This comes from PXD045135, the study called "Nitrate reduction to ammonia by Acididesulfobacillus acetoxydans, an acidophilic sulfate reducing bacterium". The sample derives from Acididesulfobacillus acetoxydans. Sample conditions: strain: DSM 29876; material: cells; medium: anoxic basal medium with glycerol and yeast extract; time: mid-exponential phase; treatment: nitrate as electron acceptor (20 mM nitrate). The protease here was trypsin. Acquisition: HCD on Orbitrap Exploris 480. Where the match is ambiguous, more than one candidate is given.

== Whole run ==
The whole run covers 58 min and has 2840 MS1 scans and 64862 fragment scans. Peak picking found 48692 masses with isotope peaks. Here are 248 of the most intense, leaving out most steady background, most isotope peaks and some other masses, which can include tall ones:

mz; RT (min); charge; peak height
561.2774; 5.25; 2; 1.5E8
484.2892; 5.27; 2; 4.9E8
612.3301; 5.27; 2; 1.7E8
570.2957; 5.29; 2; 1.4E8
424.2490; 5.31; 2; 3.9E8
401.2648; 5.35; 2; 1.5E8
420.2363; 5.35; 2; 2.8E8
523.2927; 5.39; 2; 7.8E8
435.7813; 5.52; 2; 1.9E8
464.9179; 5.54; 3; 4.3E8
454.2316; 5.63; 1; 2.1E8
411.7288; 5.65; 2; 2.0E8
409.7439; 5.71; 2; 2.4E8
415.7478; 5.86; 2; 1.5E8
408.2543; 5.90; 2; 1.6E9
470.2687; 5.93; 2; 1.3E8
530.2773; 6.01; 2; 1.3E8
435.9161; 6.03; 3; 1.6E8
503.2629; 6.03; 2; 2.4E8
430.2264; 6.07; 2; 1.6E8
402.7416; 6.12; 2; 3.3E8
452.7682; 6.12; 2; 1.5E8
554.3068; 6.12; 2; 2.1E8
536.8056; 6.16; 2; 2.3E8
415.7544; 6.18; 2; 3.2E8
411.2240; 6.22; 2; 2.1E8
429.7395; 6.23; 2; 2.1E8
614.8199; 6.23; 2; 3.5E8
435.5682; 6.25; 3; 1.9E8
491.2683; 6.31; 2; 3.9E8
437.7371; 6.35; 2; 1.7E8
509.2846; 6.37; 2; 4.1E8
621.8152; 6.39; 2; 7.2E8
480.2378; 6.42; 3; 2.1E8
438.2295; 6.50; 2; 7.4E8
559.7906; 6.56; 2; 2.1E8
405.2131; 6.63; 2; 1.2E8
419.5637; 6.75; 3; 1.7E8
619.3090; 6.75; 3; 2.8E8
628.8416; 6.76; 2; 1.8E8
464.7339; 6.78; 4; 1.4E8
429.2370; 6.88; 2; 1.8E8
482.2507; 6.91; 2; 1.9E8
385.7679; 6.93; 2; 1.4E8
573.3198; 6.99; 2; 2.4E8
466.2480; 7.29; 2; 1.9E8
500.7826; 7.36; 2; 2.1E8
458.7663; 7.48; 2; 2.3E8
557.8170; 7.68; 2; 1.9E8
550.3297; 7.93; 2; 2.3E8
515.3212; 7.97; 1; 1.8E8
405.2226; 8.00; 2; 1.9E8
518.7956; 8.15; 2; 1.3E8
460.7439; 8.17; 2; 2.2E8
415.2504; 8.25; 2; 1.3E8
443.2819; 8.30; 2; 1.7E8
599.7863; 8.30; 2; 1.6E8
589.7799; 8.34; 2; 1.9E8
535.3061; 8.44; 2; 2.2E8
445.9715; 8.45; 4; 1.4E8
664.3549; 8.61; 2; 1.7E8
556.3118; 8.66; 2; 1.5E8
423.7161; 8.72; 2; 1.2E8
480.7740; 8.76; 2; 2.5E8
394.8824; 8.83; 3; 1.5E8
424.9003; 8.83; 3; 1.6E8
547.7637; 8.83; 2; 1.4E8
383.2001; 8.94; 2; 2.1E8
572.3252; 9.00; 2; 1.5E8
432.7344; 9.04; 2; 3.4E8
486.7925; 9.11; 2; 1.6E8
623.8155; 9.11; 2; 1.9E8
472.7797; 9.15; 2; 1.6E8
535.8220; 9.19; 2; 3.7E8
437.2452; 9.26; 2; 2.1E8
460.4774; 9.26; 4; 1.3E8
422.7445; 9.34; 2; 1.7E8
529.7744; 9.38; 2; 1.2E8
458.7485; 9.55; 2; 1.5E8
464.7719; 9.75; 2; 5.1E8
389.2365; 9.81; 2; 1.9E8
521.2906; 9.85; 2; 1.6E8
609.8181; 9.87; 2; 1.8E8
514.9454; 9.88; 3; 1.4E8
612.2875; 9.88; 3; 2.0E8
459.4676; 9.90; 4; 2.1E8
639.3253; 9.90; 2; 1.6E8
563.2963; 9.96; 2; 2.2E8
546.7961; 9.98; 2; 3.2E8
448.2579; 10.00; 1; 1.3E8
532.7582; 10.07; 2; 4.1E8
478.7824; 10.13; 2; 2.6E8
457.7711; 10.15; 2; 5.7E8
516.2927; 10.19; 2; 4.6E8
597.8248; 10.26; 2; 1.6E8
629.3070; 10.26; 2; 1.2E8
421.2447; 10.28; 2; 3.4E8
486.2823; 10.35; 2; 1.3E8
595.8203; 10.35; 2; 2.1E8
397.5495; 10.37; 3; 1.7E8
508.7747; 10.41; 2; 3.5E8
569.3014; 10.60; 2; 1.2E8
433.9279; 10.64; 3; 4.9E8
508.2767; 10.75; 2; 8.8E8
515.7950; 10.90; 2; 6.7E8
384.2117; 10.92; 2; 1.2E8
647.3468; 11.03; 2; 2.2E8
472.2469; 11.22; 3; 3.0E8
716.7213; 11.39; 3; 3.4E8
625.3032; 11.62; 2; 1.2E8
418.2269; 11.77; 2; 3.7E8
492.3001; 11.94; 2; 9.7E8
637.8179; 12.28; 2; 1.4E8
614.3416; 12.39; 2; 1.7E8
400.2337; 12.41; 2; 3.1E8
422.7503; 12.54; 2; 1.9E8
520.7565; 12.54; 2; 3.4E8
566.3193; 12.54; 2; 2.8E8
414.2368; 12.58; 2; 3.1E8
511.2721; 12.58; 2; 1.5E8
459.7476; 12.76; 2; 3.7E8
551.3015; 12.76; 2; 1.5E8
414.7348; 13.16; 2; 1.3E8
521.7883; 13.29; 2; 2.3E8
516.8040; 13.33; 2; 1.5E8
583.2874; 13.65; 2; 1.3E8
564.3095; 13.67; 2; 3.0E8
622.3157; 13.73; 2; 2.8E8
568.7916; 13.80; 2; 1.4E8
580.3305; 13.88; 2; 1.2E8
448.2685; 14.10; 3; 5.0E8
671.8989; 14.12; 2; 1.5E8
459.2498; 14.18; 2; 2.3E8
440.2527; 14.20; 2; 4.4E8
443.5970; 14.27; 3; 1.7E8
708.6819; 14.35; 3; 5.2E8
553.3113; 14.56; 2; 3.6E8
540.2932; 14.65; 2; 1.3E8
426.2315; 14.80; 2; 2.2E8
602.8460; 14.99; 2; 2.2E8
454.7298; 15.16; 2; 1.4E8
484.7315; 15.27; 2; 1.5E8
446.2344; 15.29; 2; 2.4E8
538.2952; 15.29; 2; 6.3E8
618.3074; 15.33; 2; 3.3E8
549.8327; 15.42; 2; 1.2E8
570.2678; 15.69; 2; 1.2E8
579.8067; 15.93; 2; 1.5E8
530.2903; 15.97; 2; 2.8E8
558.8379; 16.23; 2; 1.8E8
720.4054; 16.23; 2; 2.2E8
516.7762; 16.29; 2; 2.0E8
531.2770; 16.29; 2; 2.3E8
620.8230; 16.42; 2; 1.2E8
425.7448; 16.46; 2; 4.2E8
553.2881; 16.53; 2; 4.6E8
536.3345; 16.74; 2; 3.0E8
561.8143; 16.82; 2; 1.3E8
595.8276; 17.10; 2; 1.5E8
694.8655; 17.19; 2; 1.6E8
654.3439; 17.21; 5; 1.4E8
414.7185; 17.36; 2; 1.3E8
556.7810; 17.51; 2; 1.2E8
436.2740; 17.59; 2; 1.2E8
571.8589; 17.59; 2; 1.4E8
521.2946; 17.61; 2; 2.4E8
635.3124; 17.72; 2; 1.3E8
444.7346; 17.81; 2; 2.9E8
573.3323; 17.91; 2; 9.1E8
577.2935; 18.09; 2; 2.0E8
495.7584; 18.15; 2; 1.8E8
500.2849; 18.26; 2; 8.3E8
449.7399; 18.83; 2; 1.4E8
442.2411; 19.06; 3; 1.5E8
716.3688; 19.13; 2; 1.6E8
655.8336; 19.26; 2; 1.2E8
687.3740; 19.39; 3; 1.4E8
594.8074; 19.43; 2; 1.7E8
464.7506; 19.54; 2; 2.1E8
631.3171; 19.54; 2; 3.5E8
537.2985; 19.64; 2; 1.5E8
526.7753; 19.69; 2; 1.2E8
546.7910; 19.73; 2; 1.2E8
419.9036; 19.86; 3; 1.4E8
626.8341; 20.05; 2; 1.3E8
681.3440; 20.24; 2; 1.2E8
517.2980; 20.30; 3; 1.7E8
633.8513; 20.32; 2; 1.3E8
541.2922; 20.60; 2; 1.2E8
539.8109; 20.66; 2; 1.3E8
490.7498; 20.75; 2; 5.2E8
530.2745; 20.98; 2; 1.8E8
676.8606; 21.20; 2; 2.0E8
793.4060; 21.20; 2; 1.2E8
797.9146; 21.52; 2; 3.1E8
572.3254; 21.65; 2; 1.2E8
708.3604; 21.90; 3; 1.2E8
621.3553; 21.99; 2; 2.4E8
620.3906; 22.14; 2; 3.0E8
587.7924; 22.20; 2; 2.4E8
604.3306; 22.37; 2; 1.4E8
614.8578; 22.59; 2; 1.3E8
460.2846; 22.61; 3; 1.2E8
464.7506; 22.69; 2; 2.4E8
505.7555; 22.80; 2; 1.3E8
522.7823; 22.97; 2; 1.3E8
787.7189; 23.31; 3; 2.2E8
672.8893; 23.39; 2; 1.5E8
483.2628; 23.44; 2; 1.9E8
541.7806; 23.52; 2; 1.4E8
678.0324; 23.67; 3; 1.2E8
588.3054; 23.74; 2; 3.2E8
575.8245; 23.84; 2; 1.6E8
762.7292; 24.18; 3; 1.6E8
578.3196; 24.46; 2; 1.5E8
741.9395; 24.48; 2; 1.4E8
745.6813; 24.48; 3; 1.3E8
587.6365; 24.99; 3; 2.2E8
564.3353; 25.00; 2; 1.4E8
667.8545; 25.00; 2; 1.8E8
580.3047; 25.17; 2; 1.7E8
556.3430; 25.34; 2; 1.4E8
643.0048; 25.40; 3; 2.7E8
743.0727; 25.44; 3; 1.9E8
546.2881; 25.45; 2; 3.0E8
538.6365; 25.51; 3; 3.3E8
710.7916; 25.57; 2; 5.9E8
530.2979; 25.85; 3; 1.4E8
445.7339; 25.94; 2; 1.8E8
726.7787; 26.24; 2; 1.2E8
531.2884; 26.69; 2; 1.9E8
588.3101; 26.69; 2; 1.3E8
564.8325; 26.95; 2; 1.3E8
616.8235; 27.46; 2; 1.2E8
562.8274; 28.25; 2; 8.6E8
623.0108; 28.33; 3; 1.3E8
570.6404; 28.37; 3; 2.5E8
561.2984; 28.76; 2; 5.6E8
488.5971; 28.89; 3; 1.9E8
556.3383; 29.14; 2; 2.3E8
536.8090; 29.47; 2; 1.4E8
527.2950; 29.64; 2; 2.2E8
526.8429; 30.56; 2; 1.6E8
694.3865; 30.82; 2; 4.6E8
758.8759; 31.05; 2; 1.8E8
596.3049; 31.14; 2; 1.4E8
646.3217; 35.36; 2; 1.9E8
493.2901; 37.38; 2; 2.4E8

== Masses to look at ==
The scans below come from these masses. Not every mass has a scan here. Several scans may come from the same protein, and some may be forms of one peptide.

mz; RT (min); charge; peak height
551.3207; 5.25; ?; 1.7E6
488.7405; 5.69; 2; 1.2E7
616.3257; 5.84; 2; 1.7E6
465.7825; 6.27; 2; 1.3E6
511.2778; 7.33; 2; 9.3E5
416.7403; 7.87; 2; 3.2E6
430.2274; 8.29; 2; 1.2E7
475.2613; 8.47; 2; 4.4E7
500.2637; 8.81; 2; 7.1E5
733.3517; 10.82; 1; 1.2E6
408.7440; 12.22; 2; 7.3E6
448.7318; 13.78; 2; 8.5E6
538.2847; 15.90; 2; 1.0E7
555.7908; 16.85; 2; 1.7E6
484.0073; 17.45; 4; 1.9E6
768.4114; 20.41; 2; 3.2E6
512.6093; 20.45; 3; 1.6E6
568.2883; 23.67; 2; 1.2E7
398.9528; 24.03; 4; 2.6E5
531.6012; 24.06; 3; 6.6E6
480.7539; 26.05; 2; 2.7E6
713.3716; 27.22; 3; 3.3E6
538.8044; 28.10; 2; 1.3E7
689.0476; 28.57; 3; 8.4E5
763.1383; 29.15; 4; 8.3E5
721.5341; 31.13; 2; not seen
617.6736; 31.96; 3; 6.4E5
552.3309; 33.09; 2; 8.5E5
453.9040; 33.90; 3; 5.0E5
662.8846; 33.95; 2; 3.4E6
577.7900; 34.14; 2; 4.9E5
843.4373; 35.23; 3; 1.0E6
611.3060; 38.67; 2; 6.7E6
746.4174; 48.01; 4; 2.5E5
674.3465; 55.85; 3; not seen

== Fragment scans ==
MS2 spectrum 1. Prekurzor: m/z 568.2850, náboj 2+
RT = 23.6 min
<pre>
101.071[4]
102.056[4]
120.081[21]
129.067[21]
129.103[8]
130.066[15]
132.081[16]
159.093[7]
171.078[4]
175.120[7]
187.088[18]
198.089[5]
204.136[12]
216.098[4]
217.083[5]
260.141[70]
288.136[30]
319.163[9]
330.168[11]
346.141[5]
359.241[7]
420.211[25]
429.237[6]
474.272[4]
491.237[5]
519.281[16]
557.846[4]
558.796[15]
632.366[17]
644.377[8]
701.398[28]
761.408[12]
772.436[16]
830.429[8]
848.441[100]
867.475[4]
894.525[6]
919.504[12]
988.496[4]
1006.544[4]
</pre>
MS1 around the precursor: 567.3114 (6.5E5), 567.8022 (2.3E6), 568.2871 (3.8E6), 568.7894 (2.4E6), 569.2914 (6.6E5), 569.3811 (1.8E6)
Annotation: [(204.136, "y2+ +GK"), (319.163, "y3+ +D"), (420.211, "y4+ +T"), (519.281, "y5+ +V"), (260.141, "y5++"), (632.366, "y6+ +L"), (761.408, "y7+ +E"), (848.441, "y8+ +S"), (288.136, "b2+ +TW"), (129.103, "y1-H2O+"), (830.429, "y8-H2O+"), (217.083, "int SE"), (330.168, "int SEL"), (429.237, "int SELV"), (102.056, "imm. E"), (159.093, "imm. W")]
Best hit: TWSELVTDGK (high)
Source protein: Bacterial extracellular solute-binding protein (DEACI_0178, A0A8S0WDU3)
Probably co-isolated: QSFAGGLDAIR/2 at m/z 567.80, with y1+ 175.120, b2+ 216.098, y3+ 359.241, y4+ 474.272, y6+ 644.377, y7+ 701.398, y8+ 772.436, y9+ 919.504, y10+ 1006.544

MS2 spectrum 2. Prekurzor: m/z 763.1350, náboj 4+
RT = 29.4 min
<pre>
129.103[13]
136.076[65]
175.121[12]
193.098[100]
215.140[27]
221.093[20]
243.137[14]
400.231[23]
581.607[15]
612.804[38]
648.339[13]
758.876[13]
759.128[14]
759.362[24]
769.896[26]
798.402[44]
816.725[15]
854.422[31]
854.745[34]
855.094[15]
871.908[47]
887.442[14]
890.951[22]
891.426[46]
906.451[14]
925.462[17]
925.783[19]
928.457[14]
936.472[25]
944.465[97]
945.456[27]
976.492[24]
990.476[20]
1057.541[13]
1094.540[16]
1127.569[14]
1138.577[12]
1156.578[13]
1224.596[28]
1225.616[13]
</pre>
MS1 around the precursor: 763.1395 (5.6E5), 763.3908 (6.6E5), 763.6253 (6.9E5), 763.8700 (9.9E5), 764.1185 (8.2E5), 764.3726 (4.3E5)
Annotation: [(175.121, "y1+ +R"), (400.231, "y3+ +PQ"), (1094.540, "y10+"), (769.896, "y14++"), (798.402, "y15++ +G"), (890.951, "y17++ +GQ"), (243.137, "b2+ +EL"), (936.472, "b9+"), (1156.578, "b11+ +YG"), (1057.541, "b21++"), (1138.577, "b11-H2O+"), (215.140, "a2+"), (758.876, "precursor-NH3++++"), (136.076, "imm. Y"), (759.128, "precursor-NH3++++ isotope")]
Best hit: ELIDAGHTVYGLGQGPFSLGTHADNVPQR (high)
Source protein: GDP-6-deoxy-D-mannose reductase (DEACI_0201, A0A8S0Y1K7)

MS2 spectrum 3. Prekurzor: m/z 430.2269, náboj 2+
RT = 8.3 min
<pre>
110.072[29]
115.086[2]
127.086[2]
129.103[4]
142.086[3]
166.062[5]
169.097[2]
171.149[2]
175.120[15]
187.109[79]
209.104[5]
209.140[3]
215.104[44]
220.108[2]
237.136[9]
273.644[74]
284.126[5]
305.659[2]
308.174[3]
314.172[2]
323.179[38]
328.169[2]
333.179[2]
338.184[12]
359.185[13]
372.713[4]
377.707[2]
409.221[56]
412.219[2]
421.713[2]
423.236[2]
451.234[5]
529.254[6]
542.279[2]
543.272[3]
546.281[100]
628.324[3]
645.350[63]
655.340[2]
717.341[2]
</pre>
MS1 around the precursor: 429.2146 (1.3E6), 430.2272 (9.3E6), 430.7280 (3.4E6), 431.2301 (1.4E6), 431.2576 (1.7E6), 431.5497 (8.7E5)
Annotation: [(175.120, "y1+ +R"), (338.184, "y2+ +Y"), (409.221, "y3+ +A"), (546.281, "y4+ +H"), (273.644, "y4++"), (645.350, "y5+ +V"), (323.179, "y5++"), (372.713, "y6++ +V"), (215.104, "b2+ +DV"), (314.172, "b3+ +V"), (451.234, "b4+ +H"), (529.254, "y4-NH3+"), (628.324, "y5-NH3+"), (187.109, "a2+"), (423.236, "a4+"), (421.713, "precursor-NH3++"), (209.104, "int HA"), (209.140, "int VH-CO"), (237.136, "int VH"), (308.174, "int VHA"), (110.072, "imm. H")]
Best hit: DVVHAYR (very high)
Source protein: GDP-6-deoxy-D-mannose reductase (DEACI_0201, A0A8S0Y1K7)

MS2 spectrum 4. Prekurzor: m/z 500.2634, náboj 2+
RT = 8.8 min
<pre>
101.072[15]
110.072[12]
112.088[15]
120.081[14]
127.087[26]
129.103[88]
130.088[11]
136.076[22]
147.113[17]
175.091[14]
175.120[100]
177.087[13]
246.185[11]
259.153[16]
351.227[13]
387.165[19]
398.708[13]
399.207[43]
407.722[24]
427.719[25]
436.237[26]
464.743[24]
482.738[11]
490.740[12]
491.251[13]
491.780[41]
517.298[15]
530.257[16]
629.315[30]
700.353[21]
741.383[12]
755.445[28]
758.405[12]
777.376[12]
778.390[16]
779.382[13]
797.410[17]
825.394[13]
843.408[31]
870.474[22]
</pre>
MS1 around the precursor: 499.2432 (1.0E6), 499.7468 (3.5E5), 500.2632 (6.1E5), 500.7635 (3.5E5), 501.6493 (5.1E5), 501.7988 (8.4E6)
Annotation: [(175.120, "y1+ +R"), (517.298, "y3+ +WR"), (407.722, "y6++ +PAE"), (436.237, "y7++ +G"), (464.743, "y8++ +G"), (825.394, "b8+"), (629.315, "y4-NH3+"), (700.353, "y5-NH3+"), (797.410, "y6-NH3+"), (398.708, "y6-H2O++"), (399.207, "y6-NH3++"), (427.719, "y7-NH3++"), (101.072, "a2+"), (491.251, "precursor-H2O++"), (112.088, "imm. R-NH3")]
Best hit: AGGPAEWRR (very high)
Source protein: Ribosomal RNA small subunit methyltransferase I (rsmI, A0A8S0W6I1)

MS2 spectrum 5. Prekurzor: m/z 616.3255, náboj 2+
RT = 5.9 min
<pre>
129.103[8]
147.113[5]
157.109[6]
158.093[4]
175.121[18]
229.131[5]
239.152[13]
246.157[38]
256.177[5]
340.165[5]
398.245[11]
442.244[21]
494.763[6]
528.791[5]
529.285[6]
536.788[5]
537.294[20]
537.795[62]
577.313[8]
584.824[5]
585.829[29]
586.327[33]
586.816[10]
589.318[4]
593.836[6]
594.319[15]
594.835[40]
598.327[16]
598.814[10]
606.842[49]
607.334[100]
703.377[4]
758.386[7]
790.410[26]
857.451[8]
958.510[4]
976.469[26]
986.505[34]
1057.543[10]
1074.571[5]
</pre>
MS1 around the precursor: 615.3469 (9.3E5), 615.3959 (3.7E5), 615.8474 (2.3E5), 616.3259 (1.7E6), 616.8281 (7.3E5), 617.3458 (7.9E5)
Annotation: [(175.121, "y1+ +R"), (246.157, "y2+ +A"), (703.377, "y7+"), (790.410, "y8+ +S"), (976.469, "y10+ +AD"), (256.177, "b2+ +VR"), (442.244, "b4+ +AD"), (529.285, "b5+ +S"), (758.386, "b8+ +TGA"), (857.451, "b9+ +V"), (986.505, "b10+ +E"), (1057.543, "b11+ +A"), (157.109, "y1-H2O+"), (158.093, "y1-NH3+"), (229.131, "y2-NH3+"), (239.152, "b2-NH3+"), (607.334, "precursor-H2O++")]
Best hit: VRADSTGAVEAR (very high)
Source protein: Chemotaxis protein CheA (DEACI_0275, A0A8S0VYF8)

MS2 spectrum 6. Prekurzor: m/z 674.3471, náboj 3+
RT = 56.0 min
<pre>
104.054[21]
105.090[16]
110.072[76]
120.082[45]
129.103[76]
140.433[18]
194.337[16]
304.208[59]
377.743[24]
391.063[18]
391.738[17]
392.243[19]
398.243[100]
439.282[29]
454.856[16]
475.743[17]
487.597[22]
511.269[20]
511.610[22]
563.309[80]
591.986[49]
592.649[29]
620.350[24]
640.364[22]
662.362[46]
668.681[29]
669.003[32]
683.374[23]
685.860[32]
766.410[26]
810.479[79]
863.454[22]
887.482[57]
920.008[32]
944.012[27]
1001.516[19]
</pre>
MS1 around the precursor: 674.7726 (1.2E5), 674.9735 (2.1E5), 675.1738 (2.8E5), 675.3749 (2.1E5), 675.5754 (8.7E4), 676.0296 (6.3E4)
Annotation: none made
Best hit: no confident match

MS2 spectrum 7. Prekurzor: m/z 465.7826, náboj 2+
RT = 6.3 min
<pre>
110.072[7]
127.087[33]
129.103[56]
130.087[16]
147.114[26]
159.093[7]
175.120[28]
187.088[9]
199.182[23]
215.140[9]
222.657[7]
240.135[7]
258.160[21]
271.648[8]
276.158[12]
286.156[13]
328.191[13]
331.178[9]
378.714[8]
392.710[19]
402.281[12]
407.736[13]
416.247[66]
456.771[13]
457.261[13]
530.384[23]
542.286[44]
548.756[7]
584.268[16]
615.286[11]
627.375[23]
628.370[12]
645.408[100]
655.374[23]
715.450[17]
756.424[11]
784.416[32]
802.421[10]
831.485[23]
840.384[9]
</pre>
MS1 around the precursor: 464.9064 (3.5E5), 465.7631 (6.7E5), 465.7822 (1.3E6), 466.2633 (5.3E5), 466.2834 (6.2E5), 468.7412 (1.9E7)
Annotation: [(175.120, "y1+ +R"), (402.281, "y3+ +VK"), (530.384, "y4+ +K"), (645.408, "y5+ +D"), (831.485, "y6+ +W"), (416.247, "y6++"), (286.156, "b2+ +VW"), (407.736, "y6-NH3++"), (258.160, "a2+"), (456.771, "precursor-H2O++"), (159.093, "imm. W")]
Best hit: VWDKVKR (very high)
Source protein: YopX protein (DEACI_1150, A0A8S0XAZ1)

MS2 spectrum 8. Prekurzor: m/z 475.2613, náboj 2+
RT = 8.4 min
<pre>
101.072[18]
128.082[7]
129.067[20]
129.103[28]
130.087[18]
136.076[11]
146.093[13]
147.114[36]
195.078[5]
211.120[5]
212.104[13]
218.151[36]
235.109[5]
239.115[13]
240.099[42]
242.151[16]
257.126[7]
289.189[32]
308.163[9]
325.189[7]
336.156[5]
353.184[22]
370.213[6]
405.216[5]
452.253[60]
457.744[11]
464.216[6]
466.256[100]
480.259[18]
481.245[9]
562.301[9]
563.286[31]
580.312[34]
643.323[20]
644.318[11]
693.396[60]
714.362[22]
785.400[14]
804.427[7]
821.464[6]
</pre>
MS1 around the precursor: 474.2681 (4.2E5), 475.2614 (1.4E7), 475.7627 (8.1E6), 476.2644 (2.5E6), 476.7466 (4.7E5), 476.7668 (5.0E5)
Annotation: [(147.114, "y1+ +K"), (218.151, "y2+ +A"), (289.189, "y3+ +A"), (452.253, "y4+ +Y"), (580.312, "y5+ +Q"), (693.396, "y6+ +L"), (821.464, "y7+ +Q"), (257.126, "b2+ +QQ"), (370.213, "b3+ +L"), (129.103, "y1-H2O+"), (130.087, "y1-NH3+"), (563.286, "y5-NH3+"), (804.427, "y7-NH3+"), (239.115, "b2-H2O+"), (240.099, "b2-NH3+"), (353.184, "b3-NH3+"), (480.259, "b4-H2O+"), (481.245, "b4-NH3+"), (643.323, "b5-H2O+"), (714.362, "b6-H2O+"), (785.400, "b7-H2O+"), (101.072, "a1+"), (466.256, "precursor-H2O++"), (235.109, "int YA"), (242.151, "int QL"), (405.216, "int LQY"), (136.076, "imm. Y")]
Best hit: QQLQYAAK (very high)
Source protein: Bacterial extracellular solute-binding protein (DEACI_0178, A0A8S0WDU3)

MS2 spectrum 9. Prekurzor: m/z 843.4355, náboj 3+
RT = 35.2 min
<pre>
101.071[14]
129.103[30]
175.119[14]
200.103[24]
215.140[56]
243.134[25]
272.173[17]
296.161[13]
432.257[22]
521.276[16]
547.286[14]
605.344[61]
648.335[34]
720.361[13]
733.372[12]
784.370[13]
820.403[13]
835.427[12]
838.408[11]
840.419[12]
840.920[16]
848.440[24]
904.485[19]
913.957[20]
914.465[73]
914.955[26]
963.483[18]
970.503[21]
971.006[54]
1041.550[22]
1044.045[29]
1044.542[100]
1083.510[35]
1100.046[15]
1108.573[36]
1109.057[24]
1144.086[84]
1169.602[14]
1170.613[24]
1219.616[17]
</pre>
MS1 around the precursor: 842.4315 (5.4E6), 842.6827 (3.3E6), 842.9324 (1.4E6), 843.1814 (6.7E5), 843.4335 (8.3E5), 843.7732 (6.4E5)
Annotation: [(175.119, "y1+ +R"), (432.257, "y4+ +ISG"), (547.286, "y5+ +D"), (648.335, "y6+ +T"), (848.440, "y8+ +TV"), (963.483, "y9+ +D"), (840.419, "y16++"), (913.957, "y17++ +F"), (970.503, "y18++ +I"), (1044.045, "y19++ +F"), (243.134, "b2+ +EI"), (840.920, "b15++"), (296.161, "b3-H2O+"), (215.140, "a2+"), (101.071, "imm. Q")]
Best hit: EIAQFIFRPGFSTADTVTDISGR (very high)
Source protein: Chemotaxis protein CheA (DEACI_0275, A0A8S0VYF8)

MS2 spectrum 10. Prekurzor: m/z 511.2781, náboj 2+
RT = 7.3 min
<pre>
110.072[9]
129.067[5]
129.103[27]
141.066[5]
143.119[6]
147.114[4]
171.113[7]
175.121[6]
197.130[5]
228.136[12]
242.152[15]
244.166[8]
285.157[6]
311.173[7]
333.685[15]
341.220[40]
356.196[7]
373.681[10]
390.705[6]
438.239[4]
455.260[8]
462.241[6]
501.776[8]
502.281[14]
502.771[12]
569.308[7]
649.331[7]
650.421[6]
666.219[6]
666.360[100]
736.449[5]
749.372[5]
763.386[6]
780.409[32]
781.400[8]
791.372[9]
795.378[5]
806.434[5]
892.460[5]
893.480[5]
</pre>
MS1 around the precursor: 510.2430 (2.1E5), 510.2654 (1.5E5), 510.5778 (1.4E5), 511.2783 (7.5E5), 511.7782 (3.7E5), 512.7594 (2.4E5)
Annotation: [(147.114, "y1+ +K"), (244.166, "y2+ +P"), (341.220, "y3+ +P"), (455.260, "y4+ +N"), (569.308, "y5+ +N"), (285.157, "y5++"), (666.360, "y6+ +P"), (333.685, "y6++"), (780.409, "y7+ +N"), (390.705, "y7++"), (893.480, "y8+ +L"), (129.067, "b2+ +AG"), (242.152, "b3+ +L"), (356.196, "b4+ +N"), (129.103, "y1-H2O+"), (438.239, "y4-NH3+"), (649.331, "y6-NH3+"), (763.386, "y7-NH3+"), (502.281, "precursor-H2O++"), (502.771, "precursor-NH3++"), (143.119, "int GL-CO"), (171.113, "int GL"), (228.136, "int LN")]
Best hit: AGLNPNNPPK (very high)
Source protein: Bacterial extracellular solute-binding protein (DEACI_0178, A0A8S0WDU3)

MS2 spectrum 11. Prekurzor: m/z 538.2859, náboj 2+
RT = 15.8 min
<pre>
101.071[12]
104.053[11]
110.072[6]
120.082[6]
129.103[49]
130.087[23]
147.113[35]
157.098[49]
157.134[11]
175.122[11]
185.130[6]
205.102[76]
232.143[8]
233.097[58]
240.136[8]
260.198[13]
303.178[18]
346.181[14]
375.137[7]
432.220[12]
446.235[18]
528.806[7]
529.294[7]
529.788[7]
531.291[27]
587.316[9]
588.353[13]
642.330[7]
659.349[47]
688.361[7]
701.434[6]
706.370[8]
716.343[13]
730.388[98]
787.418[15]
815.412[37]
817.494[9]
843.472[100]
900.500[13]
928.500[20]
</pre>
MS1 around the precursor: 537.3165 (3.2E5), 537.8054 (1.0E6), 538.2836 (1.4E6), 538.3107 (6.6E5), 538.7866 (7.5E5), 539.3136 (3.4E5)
Annotation: [(175.122, "y1+ +R"), (303.178, "y2+ +Q"), (432.220, "y3+ +E"), (531.291, "y4+ +V"), (659.349, "y5+ +Q"), (730.388, "y6+ +A"), (843.472, "y7+ +L"), (233.097, "b2+ +TM"), (346.181, "b3+ +L"), (642.330, "y5-NH3+"), (205.102, "a2+"), (157.134, "int LA-CO"), (185.130, "int LA"), (101.071, "imm. Q"), (104.053, "imm. M")]
Best hit: TMLAQVEQR (very high)
Source protein: Chemotaxis protein CheA (DEACI_0275, A0A8S0VYF8)

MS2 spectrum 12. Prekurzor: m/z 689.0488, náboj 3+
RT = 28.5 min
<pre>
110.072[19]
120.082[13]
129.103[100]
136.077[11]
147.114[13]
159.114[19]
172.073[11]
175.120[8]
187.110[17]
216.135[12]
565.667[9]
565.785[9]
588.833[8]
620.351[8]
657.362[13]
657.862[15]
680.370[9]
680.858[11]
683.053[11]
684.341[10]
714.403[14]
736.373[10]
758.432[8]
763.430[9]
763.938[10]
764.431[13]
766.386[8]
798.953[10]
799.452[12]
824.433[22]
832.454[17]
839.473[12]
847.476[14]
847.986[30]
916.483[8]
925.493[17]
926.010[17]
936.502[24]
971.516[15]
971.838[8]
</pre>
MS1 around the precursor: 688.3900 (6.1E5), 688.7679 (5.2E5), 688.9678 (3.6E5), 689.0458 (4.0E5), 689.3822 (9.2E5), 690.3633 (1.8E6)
Annotation: [(147.114, "y1+ +K"), (159.114, "y3++ +LG"), (758.432, "y7+"), (832.454, "y15++"), (925.493, "y17++ +SV"), (216.135, "b2+ +SK"), (129.103, "y1-H2O+"), (187.110, "y2-NH3+"), (916.483, "y17-H2O++"), (683.053, "precursor-H2O+++"), (136.077, "imm. Y")]
Best hit: SKSVYLTDEGVKLAEQLGK (high)
Source protein: Winged helix-turn-helix DNA-binding domain protein (DEACI_0401, A0A8S0W1V4)

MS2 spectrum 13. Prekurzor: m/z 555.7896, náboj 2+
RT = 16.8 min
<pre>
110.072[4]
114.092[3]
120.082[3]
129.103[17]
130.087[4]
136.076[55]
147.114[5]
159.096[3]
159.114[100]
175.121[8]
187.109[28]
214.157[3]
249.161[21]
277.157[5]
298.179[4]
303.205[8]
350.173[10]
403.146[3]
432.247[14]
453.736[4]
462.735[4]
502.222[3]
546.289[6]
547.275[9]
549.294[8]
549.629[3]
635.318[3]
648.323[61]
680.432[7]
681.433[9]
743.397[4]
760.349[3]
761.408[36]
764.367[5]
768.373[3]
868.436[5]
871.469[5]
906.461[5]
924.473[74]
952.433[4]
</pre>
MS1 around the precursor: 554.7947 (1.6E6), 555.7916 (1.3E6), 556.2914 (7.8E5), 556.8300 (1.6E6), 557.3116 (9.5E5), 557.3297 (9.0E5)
Annotation: [(147.114, "y1+ +K"), (303.205, "y3+ +GV"), (432.247, "y4+ +E"), (547.275, "y5+ +D"), (648.323, "y6+ +T"), (761.408, "y7+ +L"), (924.473, "y8+ +Y"), (462.735, "y8++"), (187.109, "b2+ +SV"), (350.173, "b3+ +Y"), (129.103, "y1-H2O+"), (130.087, "y1-NH3+"), (743.397, "y7-H2O+"), (906.461, "y8-H2O+"), (453.736, "y8-H2O++"), (159.114, "a2+"), (249.161, "int YL-CO"), (277.157, "int YL"), (403.146, "int TDEG"), (136.076, "imm. Y")]
Best hit: SVYLTDEGVK (very high)
Source protein: Winged helix-turn-helix DNA-binding domain protein (DEACI_0401, A0A8S0W1V4)

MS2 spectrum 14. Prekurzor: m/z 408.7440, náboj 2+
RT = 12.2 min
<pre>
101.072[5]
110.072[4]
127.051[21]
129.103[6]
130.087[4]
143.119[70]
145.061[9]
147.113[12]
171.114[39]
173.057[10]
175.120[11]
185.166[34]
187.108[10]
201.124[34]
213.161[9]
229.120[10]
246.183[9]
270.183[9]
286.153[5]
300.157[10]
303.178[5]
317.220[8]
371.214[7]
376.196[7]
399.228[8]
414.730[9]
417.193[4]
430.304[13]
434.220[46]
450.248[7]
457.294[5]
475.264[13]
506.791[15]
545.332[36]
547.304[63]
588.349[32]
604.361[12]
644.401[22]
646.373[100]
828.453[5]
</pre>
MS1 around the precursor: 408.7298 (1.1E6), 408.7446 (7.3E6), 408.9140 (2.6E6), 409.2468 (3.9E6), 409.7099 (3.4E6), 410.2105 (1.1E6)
Annotation: [(175.120, "y1+ +R"), (303.178, "y2+ +Q"), (434.220, "y3+ +M"), (547.304, "y4+ +I"), (646.373, "y5+ +V"), (171.114, "b2+ +AV"), (270.183, "b3+ +V"), (286.153, "y2-NH3+"), (417.193, "y3-NH3+"), (143.119, "a2+"), (185.166, "int VI-CO"), (213.161, "int VI"), (101.072, "imm. Q")]
Best hit: AVVIMQR (very high)
Source protein: Chemotaxis protein CheA (DEACI_0275, A0A8S0VYF8)
Probably co-isolated: GDVDLAVK/2 at m/z 408.73, with y1+ 147.113, b2+ 173.057, y2+ 246.183, y3+ 317.220, y4+ 430.304, y5+ 545.332, y6+ 644.401

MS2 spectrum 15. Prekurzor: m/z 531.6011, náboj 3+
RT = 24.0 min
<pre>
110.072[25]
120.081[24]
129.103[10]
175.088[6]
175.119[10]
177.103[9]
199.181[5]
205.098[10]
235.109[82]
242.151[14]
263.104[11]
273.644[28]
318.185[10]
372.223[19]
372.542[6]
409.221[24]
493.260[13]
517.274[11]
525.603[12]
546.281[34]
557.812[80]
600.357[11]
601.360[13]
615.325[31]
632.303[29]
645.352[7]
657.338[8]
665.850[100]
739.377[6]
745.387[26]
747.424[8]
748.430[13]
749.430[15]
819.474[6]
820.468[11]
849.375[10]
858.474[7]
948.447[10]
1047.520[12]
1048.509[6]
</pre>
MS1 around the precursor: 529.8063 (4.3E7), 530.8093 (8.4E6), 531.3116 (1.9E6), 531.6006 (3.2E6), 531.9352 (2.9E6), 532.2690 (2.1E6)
Against scan 3, this peptide measures about 733.34 Da heavier. Shared peaks include scan 3's y1+, y3+, y4+, y4++ and y5+. Shifted by that mass, divided by the ion's charge: that scan's b2+ to 948.447 (b8+ here), b3+ to 1047.520 (b9+ here), y6++ to 739.377 (y12++ here).
Annotation: [(175.119, "y1+ +R"), (409.221, "y3+ +AY"), (546.281, "y4+ +H"), (273.644, "y4++"), (645.352, "y5+ +V"), (557.812, "y9++"), (615.325, "y10++ +D"), (665.850, "y11++ +T"), (739.377, "y12++ +F"), (493.260, "y12+++"), (263.104, "b2+ +DF"), (849.375, "b7+"), (948.447, "b8+ +V"), (1047.520, "b9+ +V"), (657.338, "y11-NH3++"), (235.109, "a2+"), (525.603, "precursor-H2O+++"), (110.072, "imm. H"), (120.081, "imm. F")]
Best hit: DFTDVRDVVHAYR (very high)
Source protein: GDP-6-deoxy-D-mannose reductase (DEACI_0201, A0A8S0Y1K7)
Probably co-isolated: GFLLDASSPR/2 at m/z 531.79, with b2+ 205.098, b3+ 318.185, y5+ 517.274, y6+ 632.303, y7+ 745.387, y8+ 858.474

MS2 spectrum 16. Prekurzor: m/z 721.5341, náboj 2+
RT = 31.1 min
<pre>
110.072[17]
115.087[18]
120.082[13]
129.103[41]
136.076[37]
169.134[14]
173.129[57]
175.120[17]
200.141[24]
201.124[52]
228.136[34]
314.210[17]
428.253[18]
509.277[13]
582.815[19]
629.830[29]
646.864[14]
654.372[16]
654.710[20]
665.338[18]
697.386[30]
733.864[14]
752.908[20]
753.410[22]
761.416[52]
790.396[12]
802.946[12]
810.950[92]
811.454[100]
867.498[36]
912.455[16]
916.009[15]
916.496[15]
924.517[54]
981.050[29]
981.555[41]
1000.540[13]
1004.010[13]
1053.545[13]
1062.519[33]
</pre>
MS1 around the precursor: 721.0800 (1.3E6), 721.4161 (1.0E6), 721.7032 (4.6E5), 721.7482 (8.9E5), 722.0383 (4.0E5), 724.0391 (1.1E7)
Annotation: none made
Best hit: no reliable match

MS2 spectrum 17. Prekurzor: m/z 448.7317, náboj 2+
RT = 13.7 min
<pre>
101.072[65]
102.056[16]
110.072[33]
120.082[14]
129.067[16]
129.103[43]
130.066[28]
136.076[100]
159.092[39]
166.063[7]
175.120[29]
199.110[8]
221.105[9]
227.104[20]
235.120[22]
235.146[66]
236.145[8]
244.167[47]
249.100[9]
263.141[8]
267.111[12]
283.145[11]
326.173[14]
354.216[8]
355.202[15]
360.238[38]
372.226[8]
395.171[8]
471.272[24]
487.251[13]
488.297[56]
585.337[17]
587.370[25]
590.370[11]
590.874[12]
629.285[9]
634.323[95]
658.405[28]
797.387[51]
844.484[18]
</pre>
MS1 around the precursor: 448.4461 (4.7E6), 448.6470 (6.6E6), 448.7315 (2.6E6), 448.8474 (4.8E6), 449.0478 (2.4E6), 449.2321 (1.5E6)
Annotation: [(244.167, "y2+ +PK"), (372.226, "y3+ +Q"), (487.251, "y4+ +D"), (634.323, "y5+ +F"), (797.387, "y6+ +Y"), (263.141, "b2+ +VY"), (129.103, "y1-H2O+"), (354.216, "y3-H2O+"), (355.202, "y3-NH3+"), (235.146, "a2+"), (101.072, "imm. Q"), (120.082, "imm. F"), (136.076, "imm. Y")]
Best hit: VYFDQPK (very high)
Source protein: Bacterial extracellular solute-binding protein (DEACI_0178, A0A8S0WDU3)
Probably co-isolated: GAEHPHLAQKPEVWAVQGKR/5 at m/z 448.45, with b2+ 129.067, y1+ 175.120, y3+ 360.238, b4+ 395.171, y4+ 488.297, y5+ 587.370, b6+ 629.285, y6+ 658.405, y7+ 844.484

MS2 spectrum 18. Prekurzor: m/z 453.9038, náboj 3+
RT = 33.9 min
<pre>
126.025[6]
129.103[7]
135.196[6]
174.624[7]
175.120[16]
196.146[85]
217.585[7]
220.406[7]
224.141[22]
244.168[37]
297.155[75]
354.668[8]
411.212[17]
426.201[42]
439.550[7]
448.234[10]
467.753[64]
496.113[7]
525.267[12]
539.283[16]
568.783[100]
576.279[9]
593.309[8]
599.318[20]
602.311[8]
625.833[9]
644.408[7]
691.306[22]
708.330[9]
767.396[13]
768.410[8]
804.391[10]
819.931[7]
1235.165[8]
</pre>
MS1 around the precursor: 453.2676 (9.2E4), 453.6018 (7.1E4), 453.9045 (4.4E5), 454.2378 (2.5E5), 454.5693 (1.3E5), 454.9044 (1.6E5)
Annotation: none made
Best hit: no peptide assigned

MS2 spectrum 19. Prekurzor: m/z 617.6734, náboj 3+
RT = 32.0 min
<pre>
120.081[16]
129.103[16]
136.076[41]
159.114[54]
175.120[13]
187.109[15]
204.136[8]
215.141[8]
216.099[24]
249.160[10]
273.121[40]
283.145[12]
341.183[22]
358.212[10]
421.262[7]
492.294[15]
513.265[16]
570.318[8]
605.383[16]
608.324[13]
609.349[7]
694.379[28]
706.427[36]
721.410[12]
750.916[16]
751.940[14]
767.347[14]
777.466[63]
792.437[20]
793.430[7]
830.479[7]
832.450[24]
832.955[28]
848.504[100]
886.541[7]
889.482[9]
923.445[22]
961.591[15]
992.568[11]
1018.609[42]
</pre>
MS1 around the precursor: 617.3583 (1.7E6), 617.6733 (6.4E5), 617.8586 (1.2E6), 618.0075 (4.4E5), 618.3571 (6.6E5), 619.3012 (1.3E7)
Annotation: [(204.136, "y2+ +GK"), (159.114, "y3++ +L"), (886.541, "y8+"), (694.379, "y13++"), (750.916, "y14++ +L"), (832.450, "y15++ +Y"), (187.109, "b2+ +SV"), (129.103, "y1-H2O+"), (136.076, "imm. Y"), (832.955, "y15++ isotope")]
Best hit: SVYLTDEGVKLAEQLGK with an M+1 precursor (high)
Source protein: Winged helix-turn-helix DNA-binding domain protein (DEACI_0401, A0A8S0W1V4)

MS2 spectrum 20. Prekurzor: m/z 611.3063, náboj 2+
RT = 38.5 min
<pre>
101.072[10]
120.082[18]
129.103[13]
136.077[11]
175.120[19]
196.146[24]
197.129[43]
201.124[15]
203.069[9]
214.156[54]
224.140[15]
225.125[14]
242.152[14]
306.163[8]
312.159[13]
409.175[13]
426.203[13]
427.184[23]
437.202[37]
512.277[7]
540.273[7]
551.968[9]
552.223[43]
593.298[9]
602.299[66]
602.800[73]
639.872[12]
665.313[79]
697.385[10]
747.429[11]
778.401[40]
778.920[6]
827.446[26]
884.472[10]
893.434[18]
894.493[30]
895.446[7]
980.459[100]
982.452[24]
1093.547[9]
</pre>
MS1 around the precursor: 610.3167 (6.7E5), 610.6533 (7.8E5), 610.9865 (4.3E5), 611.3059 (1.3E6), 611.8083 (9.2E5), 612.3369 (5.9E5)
Annotation: [(175.120, "y1+ +R"), (306.163, "y2+ +M"), (437.202, "y3+ +M"), (665.313, "y5+ +LD"), (778.401, "y6+ +I"), (893.434, "y7+ +D"), (980.459, "y8+ +S"), (1093.547, "y9+ +L"), (242.152, "b2+ +QL"), (224.140, "b2-H2O+"), (225.125, "b2-NH3+"), (312.159, "b3-NH3+"), (426.203, "b4-H2O+"), (427.184, "b4-NH3+"), (540.273, "b5-NH3+"), (101.072, "a1+"), (214.156, "a2+"), (602.299, "precursor-H2O++"), (602.800, "precursor-NH3++"), (201.124, "int LS"), (203.069, "int SD")]
Best hit: QLSDILDMMR (very high)
Source protein: GDP-6-deoxy-D-mannose reductase (DEACI_0201, A0A8S0Y1K7)

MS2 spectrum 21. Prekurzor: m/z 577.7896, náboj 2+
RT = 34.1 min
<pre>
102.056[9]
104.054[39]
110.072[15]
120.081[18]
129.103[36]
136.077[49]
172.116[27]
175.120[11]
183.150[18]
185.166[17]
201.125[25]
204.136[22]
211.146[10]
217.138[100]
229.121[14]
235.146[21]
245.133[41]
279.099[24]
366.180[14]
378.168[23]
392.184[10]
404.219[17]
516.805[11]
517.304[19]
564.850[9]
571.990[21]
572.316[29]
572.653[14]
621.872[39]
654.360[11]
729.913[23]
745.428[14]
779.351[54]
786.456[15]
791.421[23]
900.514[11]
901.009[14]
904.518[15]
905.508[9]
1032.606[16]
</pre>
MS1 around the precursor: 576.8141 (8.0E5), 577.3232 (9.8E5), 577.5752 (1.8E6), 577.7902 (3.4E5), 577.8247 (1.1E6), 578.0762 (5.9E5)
Annotation: [(779.351, "b7+"), (102.056, "a1+"), (110.072, "imm. H"), (120.081, "imm. F")]
Best hit: EHFPPGNPLF (low)
Source protein: Riboflavin biosynthesis protein RibD (DEACI_2503, A0A8S0WPC9), if the peptide is right

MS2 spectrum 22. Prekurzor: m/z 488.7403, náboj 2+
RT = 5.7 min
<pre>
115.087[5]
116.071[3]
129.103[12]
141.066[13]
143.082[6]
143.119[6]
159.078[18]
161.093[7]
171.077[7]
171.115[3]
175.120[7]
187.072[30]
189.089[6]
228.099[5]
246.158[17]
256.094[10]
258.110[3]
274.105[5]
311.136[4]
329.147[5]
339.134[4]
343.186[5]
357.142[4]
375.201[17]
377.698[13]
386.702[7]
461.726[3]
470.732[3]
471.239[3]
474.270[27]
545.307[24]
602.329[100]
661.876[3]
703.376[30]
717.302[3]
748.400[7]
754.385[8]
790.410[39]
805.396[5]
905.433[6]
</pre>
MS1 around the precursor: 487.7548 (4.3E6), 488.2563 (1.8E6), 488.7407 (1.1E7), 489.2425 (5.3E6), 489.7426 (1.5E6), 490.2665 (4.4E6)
Compared with scan 5, the neutral mass is about 255.17 Da lighter. The peaks in common include that scan's y1+, y2+, y7+ and y8+. Shifted by that mass: scan 5's b4+ to 187.072 (b2+ here).
Annotation: [(175.120, "y1+ +R"), (246.158, "y2+ +A"), (375.201, "y3+ +E"), (474.270, "y4+ +V"), (545.307, "y5+ +A"), (602.329, "y6+ +G"), (703.376, "y7+ +T"), (790.410, "y8+ +S"), (905.433, "y9+ +D"), (187.072, "b2+ +AD"), (274.105, "b3+ +S"), (343.186, "y7-H2O++"), (386.702, "y8-H2O++"), (256.094, "b3-H2O+"), (357.142, "b4-H2O+"), (159.078, "a2+"), (143.119, "int AV-CO"), (161.093, "int ST-CO"), (171.077, "int ST-H2O"), (171.115, "int AV"), (189.089, "int ST")]
Best hit: ADSTGAVEAR (very high)
Source protein: Chemotaxis protein CheA (DEACI_0275, A0A8S0VYF8)

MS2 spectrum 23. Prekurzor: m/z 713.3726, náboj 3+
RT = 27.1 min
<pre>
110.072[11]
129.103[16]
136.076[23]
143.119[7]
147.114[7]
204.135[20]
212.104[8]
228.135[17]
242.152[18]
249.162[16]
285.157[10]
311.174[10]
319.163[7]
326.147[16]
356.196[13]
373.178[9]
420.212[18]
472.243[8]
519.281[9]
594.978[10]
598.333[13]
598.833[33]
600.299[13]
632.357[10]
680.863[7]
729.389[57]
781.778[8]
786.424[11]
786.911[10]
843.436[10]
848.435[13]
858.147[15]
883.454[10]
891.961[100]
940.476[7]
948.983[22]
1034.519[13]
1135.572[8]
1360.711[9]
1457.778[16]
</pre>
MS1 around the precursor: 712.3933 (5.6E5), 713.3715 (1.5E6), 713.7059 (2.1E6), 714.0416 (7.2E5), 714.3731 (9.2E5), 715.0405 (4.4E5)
Against scan 1, the neutral mass is about 1002.54 Da heavier. The peaks in common include scan 1's y2+, y3+, y4+, y5+ and y8+.
Annotation: [(147.114, "y1+ +K"), (204.135, "y2+ +G"), (319.163, "y3+ +D"), (420.212, "y4+ +T"), (519.281, "y5+ +V"), (848.435, "y8+ +SEL"), (1034.519, "y9+ +W"), (1135.572, "y10+ +T"), (1360.711, "y12+ +PK"), (680.863, "y12++"), (1457.778, "y13+ +P"), (729.389, "y13++"), (843.436, "y15++ +NN"), (891.961, "y16++ +P"), (948.983, "y17++ +N"), (242.152, "b3+ +AGL"), (356.196, "b4+ +N"), (129.103, "y1-H2O+"), (883.454, "y16-NH3++"), (940.476, "y17-NH3++"), (212.104, "int NP"), (228.135, "int LN"), (285.157, "int GLN"), (326.147, "int NPN")]
Best hit: AGLNPNNPPKTWSELVTDGK (very high)
Source protein: Bacterial extracellular solute-binding protein (DEACI_0178, A0A8S0WDU3)

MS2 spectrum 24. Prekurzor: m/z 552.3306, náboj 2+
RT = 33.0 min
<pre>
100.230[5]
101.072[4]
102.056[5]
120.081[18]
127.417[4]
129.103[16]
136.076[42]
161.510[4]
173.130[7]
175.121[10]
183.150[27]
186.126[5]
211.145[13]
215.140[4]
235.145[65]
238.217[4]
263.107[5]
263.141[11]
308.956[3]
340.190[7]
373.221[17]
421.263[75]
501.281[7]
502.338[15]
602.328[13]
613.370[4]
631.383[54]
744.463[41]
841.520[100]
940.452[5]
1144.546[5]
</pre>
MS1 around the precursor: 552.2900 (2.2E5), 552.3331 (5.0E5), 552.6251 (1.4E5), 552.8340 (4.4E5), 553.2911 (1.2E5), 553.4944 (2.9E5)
Annotation: [(175.121, "y1+ +R"), (502.338, "y4+ +TLL"), (631.383, "y5+ +E"), (744.463, "y6+ +L"), (841.520, "y7+ +P"), (421.263, "y7++"), (263.141, "b2+ +YV"), (602.328, "b5+ +PLE"), (613.370, "y5-H2O+"), (235.145, "a2+"), (183.150, "int PL-CO"), (211.145, "int PL"), (215.140, "int TL"), (340.190, "int PLE"), (102.056, "imm. E"), (136.076, "imm. Y")]
Best hit: YVPLETLLR (very high)
Source protein: Riboflavin biosynthesis protein RibD (DEACI_2503, A0A8S0WPC9)

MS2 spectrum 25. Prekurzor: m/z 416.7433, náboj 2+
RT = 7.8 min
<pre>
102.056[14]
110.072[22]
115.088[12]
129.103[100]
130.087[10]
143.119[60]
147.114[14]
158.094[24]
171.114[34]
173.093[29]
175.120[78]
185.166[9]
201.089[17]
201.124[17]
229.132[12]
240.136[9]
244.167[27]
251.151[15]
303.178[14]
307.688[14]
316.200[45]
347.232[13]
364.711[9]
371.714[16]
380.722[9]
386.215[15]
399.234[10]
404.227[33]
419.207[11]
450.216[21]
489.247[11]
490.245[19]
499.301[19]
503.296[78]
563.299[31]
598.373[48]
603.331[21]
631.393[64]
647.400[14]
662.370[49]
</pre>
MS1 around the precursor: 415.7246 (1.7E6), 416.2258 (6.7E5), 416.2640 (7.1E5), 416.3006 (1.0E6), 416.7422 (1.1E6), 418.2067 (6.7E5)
Against scan 14, this peptide measures about 16.00 Da heavier. Shared peaks include that scan's b2+, y1+ and y2+. Shifted by that mass: scan 14's y3+ to 450.216, y4+ to 563.299, y5+ to 662.370.
Annotation: [(175.120, "y1+ +R"), (303.178, "y2+ +Q"), (450.216, "y3+ +M(ox)"), (563.299, "y4+ +I"), (662.370, "y5+ +V"), (171.114, "b2+ +AV"), (158.094, "y1-NH3+"), (386.215, "y3-CH4SO+"), (499.301, "y4-CH4SO+"), (598.373, "y5-CH4SO+"), (143.119, "a2+")]
Best hit: AVVIM(ox)QR (very high)
Source protein: Chemotaxis protein CheA (DEACI_0275, A0A8S0VYF8)

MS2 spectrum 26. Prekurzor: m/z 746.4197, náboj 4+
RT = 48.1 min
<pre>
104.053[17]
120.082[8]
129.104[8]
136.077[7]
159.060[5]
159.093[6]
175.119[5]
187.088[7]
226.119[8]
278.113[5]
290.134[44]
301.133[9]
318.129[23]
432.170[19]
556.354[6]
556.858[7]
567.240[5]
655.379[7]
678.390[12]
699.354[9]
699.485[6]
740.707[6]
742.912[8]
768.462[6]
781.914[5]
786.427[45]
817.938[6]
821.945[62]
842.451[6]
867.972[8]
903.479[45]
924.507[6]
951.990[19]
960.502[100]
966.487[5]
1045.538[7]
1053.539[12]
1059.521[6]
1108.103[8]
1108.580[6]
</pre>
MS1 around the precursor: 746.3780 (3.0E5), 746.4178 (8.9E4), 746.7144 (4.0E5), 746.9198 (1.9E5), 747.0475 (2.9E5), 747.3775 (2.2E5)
Annotation: [(781.914, "y14++"), (924.507, "y17++ +LTA"), (655.379, "b6+"), (768.462, "b7+ +L"), (120.082, "imm. F")]
Best hit: VLTQNVLPQAALTAAQQQADALLSKFKD (low)
Source protein: Bacterial extracellular solute-binding protein (DEACI_0178, A0A8S0WDU3), if the peptide is right

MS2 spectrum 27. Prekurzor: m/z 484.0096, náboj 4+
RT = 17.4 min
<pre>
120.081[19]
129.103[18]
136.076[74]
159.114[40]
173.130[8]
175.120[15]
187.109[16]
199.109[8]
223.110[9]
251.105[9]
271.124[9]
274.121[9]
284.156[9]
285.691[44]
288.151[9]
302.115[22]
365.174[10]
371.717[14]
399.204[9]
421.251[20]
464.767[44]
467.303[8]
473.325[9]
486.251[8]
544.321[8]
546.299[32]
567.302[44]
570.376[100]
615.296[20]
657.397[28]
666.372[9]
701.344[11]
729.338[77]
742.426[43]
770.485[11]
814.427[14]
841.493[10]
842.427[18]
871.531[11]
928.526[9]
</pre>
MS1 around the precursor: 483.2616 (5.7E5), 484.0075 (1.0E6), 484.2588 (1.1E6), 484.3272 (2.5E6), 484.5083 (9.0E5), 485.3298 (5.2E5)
Annotation: [(175.120, "y1+ +R"), (473.325, "y4+ +GKI"), (570.376, "y5+ +P"), (285.691, "y5++"), (742.426, "y7+ +GD"), (371.717, "y7++"), (841.493, "y8+ +V"), (421.251, "y8++"), (928.526, "y9+ +S"), (464.767, "y9++"), (546.299, "y10++ +Y"), (288.151, "b2+ +MR"), (486.251, "b4+ +PT"), (615.296, "b5+ +E"), (729.338, "b6+ +N"), (365.174, "b6++"), (842.427, "b7+ +I"), (814.427, "y15-H2O++"), (271.124, "b2-NH3+"), (701.344, "a6+"), (159.114, "int SV-CO"), (187.109, "int SV"), (199.109, "int PT"), (223.110, "int YS-CO"), (251.105, "int YS"), (136.076, "imm. Y")]
Best hit: MRPTENIYSVGDPGKIR (very high)
Source protein: GDP-6-deoxy-D-mannose reductase (DEACI_0201, A0A8S0Y1K7)

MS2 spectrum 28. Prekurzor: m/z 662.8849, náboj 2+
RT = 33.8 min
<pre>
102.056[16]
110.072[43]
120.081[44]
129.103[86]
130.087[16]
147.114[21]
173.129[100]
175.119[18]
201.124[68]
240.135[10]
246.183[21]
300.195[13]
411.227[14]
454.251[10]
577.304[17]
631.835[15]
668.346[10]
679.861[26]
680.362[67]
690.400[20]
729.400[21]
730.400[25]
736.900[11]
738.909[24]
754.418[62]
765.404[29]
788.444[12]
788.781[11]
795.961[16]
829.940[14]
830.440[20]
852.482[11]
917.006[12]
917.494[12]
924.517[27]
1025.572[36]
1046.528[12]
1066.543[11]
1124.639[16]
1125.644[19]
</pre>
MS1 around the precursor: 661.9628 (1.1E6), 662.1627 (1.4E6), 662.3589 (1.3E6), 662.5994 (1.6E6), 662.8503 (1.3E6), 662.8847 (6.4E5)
Annotation: [(147.114, "y1+ +K"), (411.227, "y3+ +TY"), (754.418, "y6+ +PFV"), (924.517, "y8+ +GL"), (1025.572, "y9+ +T"), (1124.639, "y10+ +V"), (201.124, "b2+ +SI"), (300.195, "b3+ +V"), (129.103, "y1-H2O+"), (130.087, "y1-NH3+"), (454.251, "y8-NH3++"), (173.129, "a2+"), (120.081, "imm. F"), (1125.644, "y10+ isotope")]
Best hit: SIVTGLPFVTYK (very high)
Source protein: Riboflavin biosynthesis protein RibD (DEACI_2503, A0A8S0WPC9)

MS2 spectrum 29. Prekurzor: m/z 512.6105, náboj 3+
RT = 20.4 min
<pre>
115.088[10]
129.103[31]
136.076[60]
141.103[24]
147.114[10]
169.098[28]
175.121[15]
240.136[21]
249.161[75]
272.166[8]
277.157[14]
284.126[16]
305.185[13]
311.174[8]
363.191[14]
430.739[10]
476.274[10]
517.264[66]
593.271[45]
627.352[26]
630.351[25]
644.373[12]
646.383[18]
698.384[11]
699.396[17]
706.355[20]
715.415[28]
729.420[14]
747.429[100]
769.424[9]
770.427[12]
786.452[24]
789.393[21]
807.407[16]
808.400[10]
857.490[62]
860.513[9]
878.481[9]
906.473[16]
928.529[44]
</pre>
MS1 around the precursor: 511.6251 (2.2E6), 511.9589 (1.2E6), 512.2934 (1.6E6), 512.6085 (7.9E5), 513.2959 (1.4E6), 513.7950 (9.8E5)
Annotation: [(147.114, "y1+ +K"), (305.185, "y3+ +AS"), (517.264, "y5+ +PD"), (630.351, "y6+ +I"), (729.420, "y7+ +V"), (593.271, "b5+"), (706.355, "b6+ +L"), (807.407, "b7+ +T"), (906.473, "b8+ +V"), (129.103, "y1-H2O+"), (789.393, "b7-H2O+"), (878.481, "a8+"), (284.126, "int PDA"), (136.076, "imm. Y")]
Best hit: RTYGDLTVIPDASK (very high)
Source protein: GDP-6-deoxy-D-mannose reductase (DEACI_0201, A0A8S0Y1K7)
Probably co-isolated: YITGIISEK/2 at m/z 512.29, with b2+ 277.157, y3+ 363.191, y4+ 476.274, y6+ 646.383, y7+ 747.429, y8+ 860.513

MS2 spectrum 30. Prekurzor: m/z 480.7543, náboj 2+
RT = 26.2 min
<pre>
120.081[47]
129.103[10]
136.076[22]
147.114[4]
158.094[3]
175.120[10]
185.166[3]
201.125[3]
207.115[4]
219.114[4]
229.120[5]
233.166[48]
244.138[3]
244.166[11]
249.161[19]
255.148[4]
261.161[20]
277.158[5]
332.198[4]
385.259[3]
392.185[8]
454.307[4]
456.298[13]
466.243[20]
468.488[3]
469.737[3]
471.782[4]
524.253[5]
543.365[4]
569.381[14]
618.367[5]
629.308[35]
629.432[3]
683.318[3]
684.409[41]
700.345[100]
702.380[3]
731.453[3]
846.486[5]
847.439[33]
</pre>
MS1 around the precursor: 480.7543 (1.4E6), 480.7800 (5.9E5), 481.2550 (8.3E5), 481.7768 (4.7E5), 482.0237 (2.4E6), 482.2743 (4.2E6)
Annotation: [(175.120, "y1+ +R"), (466.243, "y4+ +GSF"), (629.308, "y5+ +Y"), (700.345, "y6+ +A"), (261.161, "b2+ +LF"), (332.198, "b3+ +A"), (158.094, "y1-NH3+"), (683.318, "y6-NH3+"), (233.166, "a2+"), (219.114, "int FA"), (120.081, "imm. F"), (136.076, "imm. Y")]
Best hit: LFAYGSFR (very high)
Source protein: HD/PDEase domain protein (DEACI_1804, A0A8S0WXT8)

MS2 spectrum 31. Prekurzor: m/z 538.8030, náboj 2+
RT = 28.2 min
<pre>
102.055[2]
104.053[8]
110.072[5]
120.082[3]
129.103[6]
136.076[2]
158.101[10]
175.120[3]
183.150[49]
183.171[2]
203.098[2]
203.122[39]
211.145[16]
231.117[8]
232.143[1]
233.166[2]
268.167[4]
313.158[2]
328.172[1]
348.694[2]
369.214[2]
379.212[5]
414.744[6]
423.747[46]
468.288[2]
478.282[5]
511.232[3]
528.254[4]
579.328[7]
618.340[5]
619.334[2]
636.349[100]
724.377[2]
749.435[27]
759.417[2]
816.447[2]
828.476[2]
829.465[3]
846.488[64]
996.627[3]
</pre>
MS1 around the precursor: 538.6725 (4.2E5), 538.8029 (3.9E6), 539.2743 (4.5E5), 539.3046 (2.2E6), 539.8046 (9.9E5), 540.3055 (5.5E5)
Annotation: [(175.120, "y1+ +R"), (232.143, "y2+ +G"), (379.212, "y3+ +F"), (478.282, "y4+ +V"), (579.328, "y5+ +T"), (636.349, "y6+ +G"), (749.435, "y7+ +I"), (846.488, "y8+ +P"), (423.747, "y8++"), (231.117, "b2+ +MV"), (328.172, "b3+ +P"), (618.340, "y6-H2O+"), (828.476, "y8-H2O+"), (829.465, "y8-NH3+"), (414.744, "y8-H2O++"), (203.122, "a2+"), (183.150, "int PI-CO"), (211.145, "int PI"), (268.167, "int PIG"), (369.214, "int PIGT"), (468.288, "int PIGTV"), (104.053, "imm. M"), (120.082, "imm. F")]
Best hit: MVPIGTVFGR (very high)
Source protein: Chemotaxis protein CheA (DEACI_0275, A0A8S0VYF8)

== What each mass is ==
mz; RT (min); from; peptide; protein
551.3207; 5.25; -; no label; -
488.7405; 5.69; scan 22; ADSTGAVEAR; Chemotaxis protein CheA (A0A8S0VYF8)
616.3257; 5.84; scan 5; VRADSTGAVEAR; Chemotaxis protein CheA (A0A8S0VYF8)
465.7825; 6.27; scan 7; VWDKVKR; YopX protein (A0A8S0XAZ1)
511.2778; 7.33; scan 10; AGLNPNNPPK; Bacterial extracellular solute-binding protein (A0A8S0WDU3)
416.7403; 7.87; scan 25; AVVIM(ox)QR; Chemotaxis protein CheA (A0A8S0VYF8)
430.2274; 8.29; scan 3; DVVHAYR; GDP-6-deoxy-D-mannose reductase (A0A8S0Y1K7)
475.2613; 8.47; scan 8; QQLQYAAK; Bacterial extracellular solute-binding protein (A0A8S0WDU3)
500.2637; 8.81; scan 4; AGGPAEWRR; rsmI
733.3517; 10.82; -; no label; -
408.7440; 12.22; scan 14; AVVIMQR; Chemotaxis protein CheA (A0A8S0VYF8)
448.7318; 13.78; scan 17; VYFDQPK; Bacterial extracellular solute-binding protein (A0A8S0WDU3)
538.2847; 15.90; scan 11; TMLAQVEQR; Chemotaxis protein CheA (A0A8S0VYF8)
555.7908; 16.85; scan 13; SVYLTDEGVK; Winged helix-turn-helix DNA-binding domain protein (A0A8S0W1V4)
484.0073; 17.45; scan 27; MRPTENIYSVGDPGKIR; GDP-6-deoxy-D-mannose reductase (A0A8S0Y1K7)
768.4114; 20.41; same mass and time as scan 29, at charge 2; RTYGDLTVIPDASK; GDP-6-deoxy-D-mannose reductase (A0A8S0Y1K7)
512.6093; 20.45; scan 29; RTYGDLTVIPDASK; GDP-6-deoxy-D-mannose reductase (A0A8S0Y1K7)
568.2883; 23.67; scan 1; TWSELVTDGK; Bacterial extracellular solute-binding protein (A0A8S0WDU3)
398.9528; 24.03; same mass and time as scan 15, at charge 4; DFTDVRDVVHAYR; GDP-6-deoxy-D-mannose reductase (A0A8S0Y1K7)
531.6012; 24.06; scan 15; DFTDVRDVVHAYR; GDP-6-deoxy-D-mannose reductase (A0A8S0Y1K7)
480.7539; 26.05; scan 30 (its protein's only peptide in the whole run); LFAYGSFR; HD/PDEase domain protein (A0A8S0WXT8) (rests on one peptide)
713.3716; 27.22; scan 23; AGLNPNNPPKTWSELVTDGK; Bacterial extracellular solute-binding protein (A0A8S0WDU3)
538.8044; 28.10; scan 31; MVPIGTVFGR; Chemotaxis protein CheA (A0A8S0VYF8)
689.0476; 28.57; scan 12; SKSVYLTDEGVKLAEQLGK; Winged helix-turn-helix DNA-binding domain protein (A0A8S0W1V4)
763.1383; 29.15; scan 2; ELIDAGHTVYGLGQGPFSLGTHADNVPQR; GDP-6-deoxy-D-mannose reductase (A0A8S0Y1K7)
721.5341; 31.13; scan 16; no label; -
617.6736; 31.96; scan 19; SVYLTDEGVKLAEQLGK with an M+1 precursor; Winged helix-turn-helix DNA-binding domain protein (A0A8S0W1V4)
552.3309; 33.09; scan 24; YVPLETLLR; Riboflavin biosynthesis protein RibD (A0A8S0WPC9)
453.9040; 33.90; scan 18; no label; -
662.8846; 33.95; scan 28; SIVTGLPFVTYK; Riboflavin biosynthesis protein RibD (A0A8S0WPC9)
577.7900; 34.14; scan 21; EHFPPGNPLF (uncertain); Riboflavin biosynthesis protein RibD (A0A8S0WPC9), if the peptide is right
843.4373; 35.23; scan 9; EIAQFIFRPGFSTADTVTDISGR; Chemotaxis protein CheA (A0A8S0VYF8)
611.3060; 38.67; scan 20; QLSDILDMMR; GDP-6-deoxy-D-mannose reductase (A0A8S0Y1K7)
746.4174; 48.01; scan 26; VLTQNVLPQAALTAAQQQADALLSKFKD (uncertain); Bacterial extracellular solute-binding protein (A0A8S0WDU3), if the peptide is right
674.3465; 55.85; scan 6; no label; -

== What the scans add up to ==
- Scans 1, 8, 10, 17 and 23: 5 peptides of Bacterial extracellular solute-binding protein (DEACI_0178, A0A8S0WDU3). These scans cover residues 173-192, 233-239 and 381-388 of its 436 residues. Scan 26 may belong here too.
- Scans 2, 3, 15, 20, 27 and 29: 6 peptides of GDP-6-deoxy-D-mannose reductase (DEACI_0201, A0A8S0Y1K7). These scans cover residues 19-47, 291-303 and 324-364 of its 397 residues.
- Scans 5, 9, 11, 14, 22, 25 and 31: 6 peptides of Chemotaxis protein CheA (DEACI_0275, A0A8S0VYF8). These scans cover residues 108-116, 180-191, 238-244, 413-422 and 537-559 of its 735 residues.
- Scans 12, 13 and 19: 3 peptides of Winged helix-turn-helix DNA-binding domain protein (DEACI_0401, A0A8S0W1V4). These scans cover residues 55-73 of its 82 residues.
- Scans 24 and 28: 2 peptides of Riboflavin biosynthesis protein RibD (DEACI_2503, A0A8S0WPC9). These scans cover residues 149-160 and 280-288 of its 382 residues. Scan 21 may belong here too.